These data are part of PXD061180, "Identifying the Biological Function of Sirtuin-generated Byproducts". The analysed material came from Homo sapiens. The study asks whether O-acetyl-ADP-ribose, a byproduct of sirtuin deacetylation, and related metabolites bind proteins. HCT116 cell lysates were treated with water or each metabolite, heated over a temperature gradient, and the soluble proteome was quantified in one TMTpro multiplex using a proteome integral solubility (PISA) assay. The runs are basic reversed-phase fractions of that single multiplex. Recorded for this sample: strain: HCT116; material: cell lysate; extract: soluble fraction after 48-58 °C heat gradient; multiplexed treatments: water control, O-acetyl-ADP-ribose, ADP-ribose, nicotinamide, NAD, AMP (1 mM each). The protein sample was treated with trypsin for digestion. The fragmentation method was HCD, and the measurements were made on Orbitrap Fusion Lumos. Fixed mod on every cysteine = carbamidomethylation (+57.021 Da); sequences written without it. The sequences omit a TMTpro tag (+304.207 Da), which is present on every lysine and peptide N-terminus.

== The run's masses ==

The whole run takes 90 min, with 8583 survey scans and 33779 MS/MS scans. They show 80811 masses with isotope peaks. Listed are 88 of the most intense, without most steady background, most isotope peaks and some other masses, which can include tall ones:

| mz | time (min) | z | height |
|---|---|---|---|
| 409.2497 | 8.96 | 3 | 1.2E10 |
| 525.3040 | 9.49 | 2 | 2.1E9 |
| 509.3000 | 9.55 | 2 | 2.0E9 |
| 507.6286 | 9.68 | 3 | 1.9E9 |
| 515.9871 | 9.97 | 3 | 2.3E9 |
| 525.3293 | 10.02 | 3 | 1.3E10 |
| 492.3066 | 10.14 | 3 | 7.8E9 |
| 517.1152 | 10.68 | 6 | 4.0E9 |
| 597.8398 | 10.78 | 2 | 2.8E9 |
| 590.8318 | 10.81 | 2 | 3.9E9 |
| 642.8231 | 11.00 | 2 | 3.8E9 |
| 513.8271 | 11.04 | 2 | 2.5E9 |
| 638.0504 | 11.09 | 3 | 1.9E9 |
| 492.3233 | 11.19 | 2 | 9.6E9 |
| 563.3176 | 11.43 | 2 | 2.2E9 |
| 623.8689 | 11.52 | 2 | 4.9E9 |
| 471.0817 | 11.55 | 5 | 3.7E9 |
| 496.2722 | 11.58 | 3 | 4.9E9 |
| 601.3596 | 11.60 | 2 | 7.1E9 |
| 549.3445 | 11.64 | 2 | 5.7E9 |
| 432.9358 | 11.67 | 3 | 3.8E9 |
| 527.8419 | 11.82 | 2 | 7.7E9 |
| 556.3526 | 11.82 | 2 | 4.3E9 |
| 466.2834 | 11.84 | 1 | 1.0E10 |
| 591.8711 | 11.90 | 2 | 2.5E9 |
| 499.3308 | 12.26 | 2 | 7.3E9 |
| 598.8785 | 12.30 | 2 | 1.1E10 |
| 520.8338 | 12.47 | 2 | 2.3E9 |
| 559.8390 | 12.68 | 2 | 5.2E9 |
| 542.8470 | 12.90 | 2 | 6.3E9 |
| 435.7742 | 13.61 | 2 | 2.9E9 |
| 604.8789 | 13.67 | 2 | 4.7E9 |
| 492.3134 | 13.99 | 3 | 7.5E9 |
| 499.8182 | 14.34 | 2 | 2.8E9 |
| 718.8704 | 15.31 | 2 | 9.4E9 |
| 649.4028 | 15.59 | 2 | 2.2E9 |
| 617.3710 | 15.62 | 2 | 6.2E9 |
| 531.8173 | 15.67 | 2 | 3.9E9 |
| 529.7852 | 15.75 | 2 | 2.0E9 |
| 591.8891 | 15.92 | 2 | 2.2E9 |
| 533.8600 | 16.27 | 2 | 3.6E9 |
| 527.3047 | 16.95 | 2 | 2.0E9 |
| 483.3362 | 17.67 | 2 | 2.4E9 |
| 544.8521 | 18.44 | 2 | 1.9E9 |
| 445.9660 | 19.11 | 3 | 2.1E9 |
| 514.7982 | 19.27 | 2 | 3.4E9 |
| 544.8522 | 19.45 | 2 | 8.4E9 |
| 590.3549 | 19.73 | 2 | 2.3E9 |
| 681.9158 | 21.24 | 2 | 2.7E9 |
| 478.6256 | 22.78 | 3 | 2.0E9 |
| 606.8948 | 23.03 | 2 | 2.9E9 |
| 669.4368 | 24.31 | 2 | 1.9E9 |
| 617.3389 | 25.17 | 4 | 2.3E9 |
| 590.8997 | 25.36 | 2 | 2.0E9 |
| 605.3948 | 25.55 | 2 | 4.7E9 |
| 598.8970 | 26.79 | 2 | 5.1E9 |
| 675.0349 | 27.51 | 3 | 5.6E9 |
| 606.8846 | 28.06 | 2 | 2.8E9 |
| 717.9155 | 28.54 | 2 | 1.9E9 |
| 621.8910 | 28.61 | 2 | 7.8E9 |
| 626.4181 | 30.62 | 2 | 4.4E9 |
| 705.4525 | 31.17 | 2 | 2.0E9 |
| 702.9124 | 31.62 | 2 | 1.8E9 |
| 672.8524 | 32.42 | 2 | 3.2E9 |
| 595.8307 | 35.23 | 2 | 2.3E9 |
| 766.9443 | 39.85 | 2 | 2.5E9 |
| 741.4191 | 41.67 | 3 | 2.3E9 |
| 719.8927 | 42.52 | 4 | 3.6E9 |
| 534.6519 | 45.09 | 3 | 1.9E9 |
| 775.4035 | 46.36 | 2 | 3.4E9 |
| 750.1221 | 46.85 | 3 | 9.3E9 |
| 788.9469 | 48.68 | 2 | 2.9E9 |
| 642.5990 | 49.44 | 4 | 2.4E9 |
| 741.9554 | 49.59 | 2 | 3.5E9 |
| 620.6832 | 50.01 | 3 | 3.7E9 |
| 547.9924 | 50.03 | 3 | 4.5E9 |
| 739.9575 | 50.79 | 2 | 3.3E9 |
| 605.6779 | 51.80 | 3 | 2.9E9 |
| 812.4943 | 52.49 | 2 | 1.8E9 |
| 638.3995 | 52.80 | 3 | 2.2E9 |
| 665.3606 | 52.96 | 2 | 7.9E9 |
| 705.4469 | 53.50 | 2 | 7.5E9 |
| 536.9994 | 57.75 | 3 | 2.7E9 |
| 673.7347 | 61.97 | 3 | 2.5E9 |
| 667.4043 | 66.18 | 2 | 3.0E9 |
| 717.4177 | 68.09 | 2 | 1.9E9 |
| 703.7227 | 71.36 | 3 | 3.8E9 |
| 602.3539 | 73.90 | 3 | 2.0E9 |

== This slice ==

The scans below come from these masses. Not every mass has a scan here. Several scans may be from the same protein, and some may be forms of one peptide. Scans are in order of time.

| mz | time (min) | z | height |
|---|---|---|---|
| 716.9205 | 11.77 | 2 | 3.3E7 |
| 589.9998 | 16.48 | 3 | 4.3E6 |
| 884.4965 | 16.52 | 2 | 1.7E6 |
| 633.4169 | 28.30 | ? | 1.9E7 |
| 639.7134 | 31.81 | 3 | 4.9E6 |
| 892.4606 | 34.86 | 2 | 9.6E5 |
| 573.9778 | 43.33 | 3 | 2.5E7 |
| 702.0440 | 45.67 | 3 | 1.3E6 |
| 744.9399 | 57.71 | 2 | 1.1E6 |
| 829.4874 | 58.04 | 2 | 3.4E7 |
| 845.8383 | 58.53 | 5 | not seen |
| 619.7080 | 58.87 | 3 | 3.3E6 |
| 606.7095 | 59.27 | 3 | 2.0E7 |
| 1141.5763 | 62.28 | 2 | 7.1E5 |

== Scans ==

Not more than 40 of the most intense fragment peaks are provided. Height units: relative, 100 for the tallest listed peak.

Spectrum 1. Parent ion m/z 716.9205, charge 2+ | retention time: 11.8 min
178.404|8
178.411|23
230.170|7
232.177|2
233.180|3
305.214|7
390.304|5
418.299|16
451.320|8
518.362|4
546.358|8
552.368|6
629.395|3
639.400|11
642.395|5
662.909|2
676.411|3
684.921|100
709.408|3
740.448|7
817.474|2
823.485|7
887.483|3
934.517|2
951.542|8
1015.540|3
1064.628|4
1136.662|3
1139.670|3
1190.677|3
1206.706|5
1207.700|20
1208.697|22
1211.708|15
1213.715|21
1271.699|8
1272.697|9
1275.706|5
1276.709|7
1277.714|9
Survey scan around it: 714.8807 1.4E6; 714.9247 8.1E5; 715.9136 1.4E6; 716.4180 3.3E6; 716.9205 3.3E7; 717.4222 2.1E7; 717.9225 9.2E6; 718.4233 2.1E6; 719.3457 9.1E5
Peaks accounted for: y1 +K = 451.320 | y2 +T = 552.368 | y3 +S = 639.400 | y4 +T = 740.448 | y5 +M[Oxidation] = 887.483 | y6 +Q = 1015.540 | b1 +L = 418.299 | b2 +Q = 546.358 | y5-CH4SO = 823.485 | y6-CH4SO = 951.542 | b3-CH4SO = 629.395 | b5-CH4SO = 817.474 | a1 = 390.304 | a2 = 518.362 | precursor-CH4SO(2+) = 684.921 | whole tag = 305.214
Putative IDs:
* LQM[Oxidation]TSTK (0.99)

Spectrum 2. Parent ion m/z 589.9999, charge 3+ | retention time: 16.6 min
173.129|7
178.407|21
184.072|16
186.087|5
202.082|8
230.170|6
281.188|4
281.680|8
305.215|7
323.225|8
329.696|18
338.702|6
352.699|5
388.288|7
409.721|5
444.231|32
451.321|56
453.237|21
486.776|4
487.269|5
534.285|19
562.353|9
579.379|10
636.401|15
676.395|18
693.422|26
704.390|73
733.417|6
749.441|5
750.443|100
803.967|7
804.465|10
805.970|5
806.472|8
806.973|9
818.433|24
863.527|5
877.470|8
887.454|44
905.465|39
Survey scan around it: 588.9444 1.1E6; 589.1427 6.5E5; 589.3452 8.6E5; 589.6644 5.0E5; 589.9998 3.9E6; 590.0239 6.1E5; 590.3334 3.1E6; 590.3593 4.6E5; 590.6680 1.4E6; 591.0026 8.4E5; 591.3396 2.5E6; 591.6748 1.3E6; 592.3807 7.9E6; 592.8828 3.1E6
Peaks accounted for: y1 +K = 451.321 | y2 +Q = 579.379 | y3 +G = 636.401 | y4 +G = 693.422 | y5 +G = 750.443 | y6 +I = 863.527 | b3 +GGD = 534.285 | b5 +GI = 704.390 | b6 +N = 818.433 | b7 +S = 905.465 | y2-NH3 = 562.353 | y2-NH3(2+) = 281.680 | y4-NH3 = 676.395 | y4-NH3(2+) = 338.702 | y5-NH3 = 733.417 | b7-H2O = 887.454 | a7 = 877.470 | int(NS-H2O) = 184.072 | int(GQ) = 186.087 | int(NS) = 202.082 | whole tag = 305.215
Putative IDs:
* GGDGINSIGGGQK (0.99)

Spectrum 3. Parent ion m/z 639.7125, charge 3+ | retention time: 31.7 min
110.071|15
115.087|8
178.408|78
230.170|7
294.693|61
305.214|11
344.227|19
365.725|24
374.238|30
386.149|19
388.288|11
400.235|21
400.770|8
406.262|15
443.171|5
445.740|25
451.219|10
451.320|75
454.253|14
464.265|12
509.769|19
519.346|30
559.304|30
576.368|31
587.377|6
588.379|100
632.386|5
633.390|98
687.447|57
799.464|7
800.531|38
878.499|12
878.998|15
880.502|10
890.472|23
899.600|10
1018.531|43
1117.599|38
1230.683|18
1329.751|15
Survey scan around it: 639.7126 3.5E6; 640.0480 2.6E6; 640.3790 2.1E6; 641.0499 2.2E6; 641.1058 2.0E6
Peaks accounted for: y1 +K = 451.320 | y2 +H = 588.379 | y2(2+) = 294.693 | y3 +V = 687.447 | y3(2+) = 344.227 | y4 +I = 800.531 | y4(2+) = 400.770 | y5 +V = 899.600 | b1 +T = 406.262 | b2 +I = 519.346 | b3 +G = 576.368 | b4 +G = 633.390 | b6 +PC = 890.472 | b7 +Q = 1018.531 | b8 +V = 1117.599 | b9 +I = 1230.683 | b10 +V = 1329.751 | int(PCQ) = 386.149 | int(GPCQ) = 443.171 | H immonium = 110.071 | whole tag = 305.214
Putative IDs:
* TIGGPCQVIVHK (0.99)

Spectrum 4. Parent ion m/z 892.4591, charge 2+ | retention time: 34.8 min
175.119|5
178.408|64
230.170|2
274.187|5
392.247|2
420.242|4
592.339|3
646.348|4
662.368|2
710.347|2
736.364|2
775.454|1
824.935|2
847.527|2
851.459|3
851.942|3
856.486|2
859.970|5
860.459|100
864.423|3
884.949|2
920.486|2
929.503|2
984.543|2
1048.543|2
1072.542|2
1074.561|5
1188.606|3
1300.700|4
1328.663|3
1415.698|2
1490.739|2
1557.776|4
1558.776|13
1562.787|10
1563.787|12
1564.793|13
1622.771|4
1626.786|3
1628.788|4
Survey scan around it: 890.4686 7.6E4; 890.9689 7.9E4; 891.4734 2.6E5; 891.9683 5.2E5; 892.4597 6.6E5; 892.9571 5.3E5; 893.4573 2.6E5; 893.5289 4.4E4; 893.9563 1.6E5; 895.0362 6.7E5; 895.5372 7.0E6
Peaks accounted for: y1 +R = 175.119 | y2 +V = 274.187 | y6 = 736.364 | y7 +Q = 864.423 | y9 +PI = 1074.561 | y10 +N = 1188.606 | b1 +S = 392.247 | b4 +GM[Oxidation]N = 710.347 | b6 +PI = 920.486 | b7 +Q = 1048.543 | y12-CH4SO = 1328.663 | b4-CH4SO = 646.348 | b6-CH4SO = 856.486 | b7-CH4SO = 984.543 | precursor-CH4SO(2+) = 860.459
Putative IDs:
* SGM[Oxidation]NPIQTMTEVR (0.75)

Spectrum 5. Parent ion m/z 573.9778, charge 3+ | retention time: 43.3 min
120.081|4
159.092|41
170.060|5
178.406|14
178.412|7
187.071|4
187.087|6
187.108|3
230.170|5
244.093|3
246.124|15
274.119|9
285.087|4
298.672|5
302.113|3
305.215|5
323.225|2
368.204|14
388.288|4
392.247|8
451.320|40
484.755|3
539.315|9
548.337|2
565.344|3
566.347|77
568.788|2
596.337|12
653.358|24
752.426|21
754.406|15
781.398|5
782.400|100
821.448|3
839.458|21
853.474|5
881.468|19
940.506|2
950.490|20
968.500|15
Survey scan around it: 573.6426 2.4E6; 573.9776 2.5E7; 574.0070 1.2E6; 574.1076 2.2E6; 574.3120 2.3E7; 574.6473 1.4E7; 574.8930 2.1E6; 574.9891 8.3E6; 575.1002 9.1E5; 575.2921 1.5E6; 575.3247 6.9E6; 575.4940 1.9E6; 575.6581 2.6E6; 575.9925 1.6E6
Peaks accounted for: y1 +K = 451.320 | y2 +D = 566.347 | y3 +W = 752.426 | y4 +S = 839.458 | b1 +S = 392.247 | b2 +F = 539.315 | b3 +G = 596.337 | b4 +G = 653.358 | b5 +E = 782.400 | b6 +V = 881.468 | b7 +S = 968.500 | y2-H2O = 548.337 | y3-NH3(2+) = 368.204 | y4-H2O = 821.448 | b7-H2O = 950.490 | a5 = 754.406 | a6 = 853.474 | a7 = 940.506 | int(GE) = 187.071 | int(VS) = 187.108 | int(GGE) = 244.093 | int(SW-CO) = 246.124 | int(SW) = 274.119 | int(WD) = 302.113 | F immonium = 120.081 | W immonium = 159.092 | whole tag = 305.215
Putative IDs:
* SFGGEVSWDK (0.99)

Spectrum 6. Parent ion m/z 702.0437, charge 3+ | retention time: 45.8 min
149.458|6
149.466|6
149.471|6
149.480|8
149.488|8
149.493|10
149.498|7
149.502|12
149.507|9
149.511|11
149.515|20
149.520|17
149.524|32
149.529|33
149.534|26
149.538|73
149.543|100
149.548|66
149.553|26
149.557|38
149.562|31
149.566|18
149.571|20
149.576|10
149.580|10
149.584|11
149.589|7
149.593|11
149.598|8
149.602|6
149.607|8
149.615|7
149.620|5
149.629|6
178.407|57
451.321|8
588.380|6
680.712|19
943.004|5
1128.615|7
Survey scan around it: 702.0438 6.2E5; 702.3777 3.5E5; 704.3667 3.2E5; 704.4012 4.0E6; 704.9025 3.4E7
Peaks accounted for: -
Putative IDs: none found

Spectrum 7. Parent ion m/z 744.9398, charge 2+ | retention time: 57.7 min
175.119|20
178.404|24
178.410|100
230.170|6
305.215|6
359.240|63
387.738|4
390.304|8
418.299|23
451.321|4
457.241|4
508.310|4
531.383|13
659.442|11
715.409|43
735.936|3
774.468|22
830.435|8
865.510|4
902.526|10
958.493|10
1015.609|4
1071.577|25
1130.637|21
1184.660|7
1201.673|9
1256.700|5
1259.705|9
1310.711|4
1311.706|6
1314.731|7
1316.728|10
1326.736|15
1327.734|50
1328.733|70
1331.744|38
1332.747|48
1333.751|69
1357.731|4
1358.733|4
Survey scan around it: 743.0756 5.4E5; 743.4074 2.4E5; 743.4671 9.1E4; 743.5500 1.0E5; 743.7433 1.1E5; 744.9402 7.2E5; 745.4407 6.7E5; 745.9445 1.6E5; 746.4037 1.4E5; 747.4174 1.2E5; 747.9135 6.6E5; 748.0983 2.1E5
Peaks accounted for: y1 +R = 175.119 | y3 +AI = 359.240 | y6 +QLD = 715.409 | y7 +D = 830.435 | y8 +Q = 958.493 | y9 +L = 1071.577 | b1 +L = 418.299 | b2 +L = 531.383 | b3 +Q = 659.442 | b4 +D = 774.468 | b5 +Q = 902.526 | b6 +L = 1015.609 | b7 +D = 1130.637 | b8 +A = 1201.673 | y4-NH3 = 457.241 | a1 = 390.304 | precursor-H2O(2+) = 735.936 | whole tag = 305.215
Putative IDs:
* LLQDQLDAIR (0.99)

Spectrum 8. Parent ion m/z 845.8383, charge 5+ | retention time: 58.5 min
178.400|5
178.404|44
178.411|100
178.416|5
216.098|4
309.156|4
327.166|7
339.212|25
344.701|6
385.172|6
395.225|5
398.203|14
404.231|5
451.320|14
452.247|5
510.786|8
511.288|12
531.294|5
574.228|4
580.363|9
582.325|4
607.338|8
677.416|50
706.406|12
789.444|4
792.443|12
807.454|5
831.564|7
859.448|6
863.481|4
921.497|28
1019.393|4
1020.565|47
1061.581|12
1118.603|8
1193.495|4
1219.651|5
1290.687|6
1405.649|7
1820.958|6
Peaks accounted for: y1 +K = 451.320 | y2 +E = 580.363 | y3 +P = 677.416 | y3(2+) = 339.212 | y4 +D = 792.443 | y5 +A = 863.481 | y7 +PT = 1061.581 | y7(2+) = 531.294 | y8 +G = 1118.603 | y9 +T = 1219.651 | y10 +A = 1290.687 | b3 +NTS = 607.338 | b4 +V = 706.406 | b5 +T = 807.454 | b6 +N = 921.497 | b7 +V = 1020.565 | b5-H2O = 789.444 | int(TN) = 216.098 | int(PTQ-H2O) = 309.156 | int(PTQ) = 327.166 | int(PTAD) = 385.172 | int(PTQA) = 398.203 | int(PTQAI) = 511.288 | int(PNM[Oxidation]SQ) = 574.228 | int(PTQAIA) = 582.325
Putative IDs:
* NTSVTNVPNM[Oxidation]SQM[Oxidation]QTSVGIVPTQAIATGPTADPEK (0.90)

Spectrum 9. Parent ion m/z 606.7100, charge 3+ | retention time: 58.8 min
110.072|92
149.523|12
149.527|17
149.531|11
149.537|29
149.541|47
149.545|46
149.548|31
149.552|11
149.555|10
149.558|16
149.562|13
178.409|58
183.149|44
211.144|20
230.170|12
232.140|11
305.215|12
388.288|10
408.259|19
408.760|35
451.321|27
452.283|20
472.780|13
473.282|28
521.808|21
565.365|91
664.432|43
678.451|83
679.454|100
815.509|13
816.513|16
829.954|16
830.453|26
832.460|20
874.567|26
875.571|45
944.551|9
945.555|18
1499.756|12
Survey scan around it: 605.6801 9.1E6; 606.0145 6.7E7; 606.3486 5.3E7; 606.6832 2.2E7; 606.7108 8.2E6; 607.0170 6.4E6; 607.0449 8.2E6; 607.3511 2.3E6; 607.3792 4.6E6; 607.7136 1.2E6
Peaks accounted for: y1 +K = 451.321 | y3 +VN = 664.432 | y5 +PI = 874.567 | b1 +F = 452.283 | b2 +L = 565.365 | b3 +L = 678.451 | b4 +H = 815.509 | b4(2+) = 408.259 | b5 +E = 944.551 | b5(2+) = 472.780 | H immonium = 110.072 | whole tag = 305.215
Putative IDs:
* FLLHEPIVNK (0.99)

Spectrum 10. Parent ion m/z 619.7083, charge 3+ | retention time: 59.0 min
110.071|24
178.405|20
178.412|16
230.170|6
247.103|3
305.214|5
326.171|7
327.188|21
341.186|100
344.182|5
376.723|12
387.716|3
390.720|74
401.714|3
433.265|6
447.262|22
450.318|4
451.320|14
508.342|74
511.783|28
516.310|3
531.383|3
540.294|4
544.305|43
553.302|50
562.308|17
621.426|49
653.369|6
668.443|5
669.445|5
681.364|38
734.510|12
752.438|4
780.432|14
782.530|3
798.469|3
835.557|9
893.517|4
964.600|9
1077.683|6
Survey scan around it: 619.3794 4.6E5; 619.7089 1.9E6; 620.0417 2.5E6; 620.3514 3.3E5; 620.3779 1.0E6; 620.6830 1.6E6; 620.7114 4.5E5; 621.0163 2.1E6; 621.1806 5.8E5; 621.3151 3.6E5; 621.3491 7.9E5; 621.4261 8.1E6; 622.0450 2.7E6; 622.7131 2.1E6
Peaks accounted for: y1 +K = 451.320 | y2 +G = 508.342 | y3 +I = 621.426 | y4 +L = 734.510 | y5 +T = 835.557 | y6 +E = 964.600 | y7 +I = 1077.683 | b2 +QQ[Ammonia-loss] = 544.305 | b3 +H = 681.364 | b3(2+) = 341.186 | b4 +V = 780.432 | b4(2+) = 390.720 | b5 +I = 893.517 | b5(2+) = 447.262 | b6(2+) +E = 511.783 | b7(2+) +T = 562.308 | b7-H2O(2+) = 553.302 | a2 = 516.310 | a3 = 653.369 | a4 = 752.438 | int(IET-H2O) = 326.171 | int(IET) = 344.182 | H immonium = 110.071 | whole tag = 305.214
Putative IDs:
* QQ[Ammonia-loss]HVIETLIGK (0.70)

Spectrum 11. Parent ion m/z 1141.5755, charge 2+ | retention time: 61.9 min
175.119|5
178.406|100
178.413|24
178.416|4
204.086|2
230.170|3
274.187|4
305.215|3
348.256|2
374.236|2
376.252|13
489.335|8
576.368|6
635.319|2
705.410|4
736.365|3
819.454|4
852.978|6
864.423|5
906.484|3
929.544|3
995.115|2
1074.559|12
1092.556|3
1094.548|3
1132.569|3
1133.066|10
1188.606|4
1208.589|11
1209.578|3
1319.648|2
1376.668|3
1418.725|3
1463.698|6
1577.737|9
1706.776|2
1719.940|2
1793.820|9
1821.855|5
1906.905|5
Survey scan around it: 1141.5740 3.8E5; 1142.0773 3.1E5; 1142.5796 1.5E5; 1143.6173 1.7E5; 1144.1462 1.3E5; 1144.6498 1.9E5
Peaks accounted for: y1 +R = 175.119 | y2 +V = 274.187 | y5 +MTE = 635.319 | y6 +T = 736.365 | y7 +Q = 864.423 | y9 +PI = 1074.559 | y10 +N = 1188.606 | y11 +M = 1319.648 | y12 +G = 1376.668 | y13 +S = 1463.698 | y14 +N = 1577.737 | y15 +E = 1706.776 | y16 +S = 1793.820 | y17 +L = 1906.905 | b1 +A = 376.252 | b2 +L = 489.335 | b3 +S = 576.368 | b4 +E = 705.410 | b5 +N = 819.454 | b6 +S = 906.484 | b8 +GM = 1094.548 | b9 +N = 1208.589 | b11 +PI = 1418.725 | a1 = 348.256 | precursor-H2O(2+) = 1132.569 | precursor-NH3(2+) = 1133.066 | whole tag = 305.215
Putative IDs:
* ALSENSGMNPIQTMTEVR (0.99)

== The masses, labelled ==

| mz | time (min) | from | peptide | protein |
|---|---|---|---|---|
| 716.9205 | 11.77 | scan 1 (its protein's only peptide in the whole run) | LQM[Oxidation]TSTK | ANKRD54 (rests on one peptide) |
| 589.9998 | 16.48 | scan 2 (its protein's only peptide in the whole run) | GGDGINSIGGGQK | PLOD2 (rests on one peptide) |
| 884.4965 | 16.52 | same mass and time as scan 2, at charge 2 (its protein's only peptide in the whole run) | GGDGINSIGGGQK | PLOD2 (rests on one peptide) |
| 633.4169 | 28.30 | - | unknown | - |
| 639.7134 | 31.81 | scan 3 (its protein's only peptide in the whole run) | TIGGPCQVIVHK | GPCPD1 (rests on one peptide) |
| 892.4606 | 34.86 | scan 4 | SGM[Oxidation]NPIQTMTEVR (uncertain) | CCT5, if the peptide is right |
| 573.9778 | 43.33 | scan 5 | SFGGEVSWDK | PES1 |
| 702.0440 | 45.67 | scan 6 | unknown | - |
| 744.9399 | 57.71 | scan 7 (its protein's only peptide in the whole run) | LLQDQLDAIR | SHROOM1 (rests on one peptide) |
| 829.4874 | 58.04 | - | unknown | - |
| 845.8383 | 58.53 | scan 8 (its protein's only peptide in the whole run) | NTSVTNVPNM[Oxidation]SQM[Oxidation]QTSVGIVPTQAIATGPTADPEK | CREBBP (rests on one peptide) |
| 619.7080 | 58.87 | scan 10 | QQ[Ammonia-loss]HVIETLIGK (uncertain) | CCT5, if the peptide is right |
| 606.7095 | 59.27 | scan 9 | FLLHEPIVNK | PES1 |
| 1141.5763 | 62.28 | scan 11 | ALSENSGMNPIQTMTEVR | CCT5 |

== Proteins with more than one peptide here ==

- Scans 5 and 9: 2 peptides of Pescadillo homolog (PES1, O00541). These scans cover residues 72-81 and 349-358 of its 588 residues.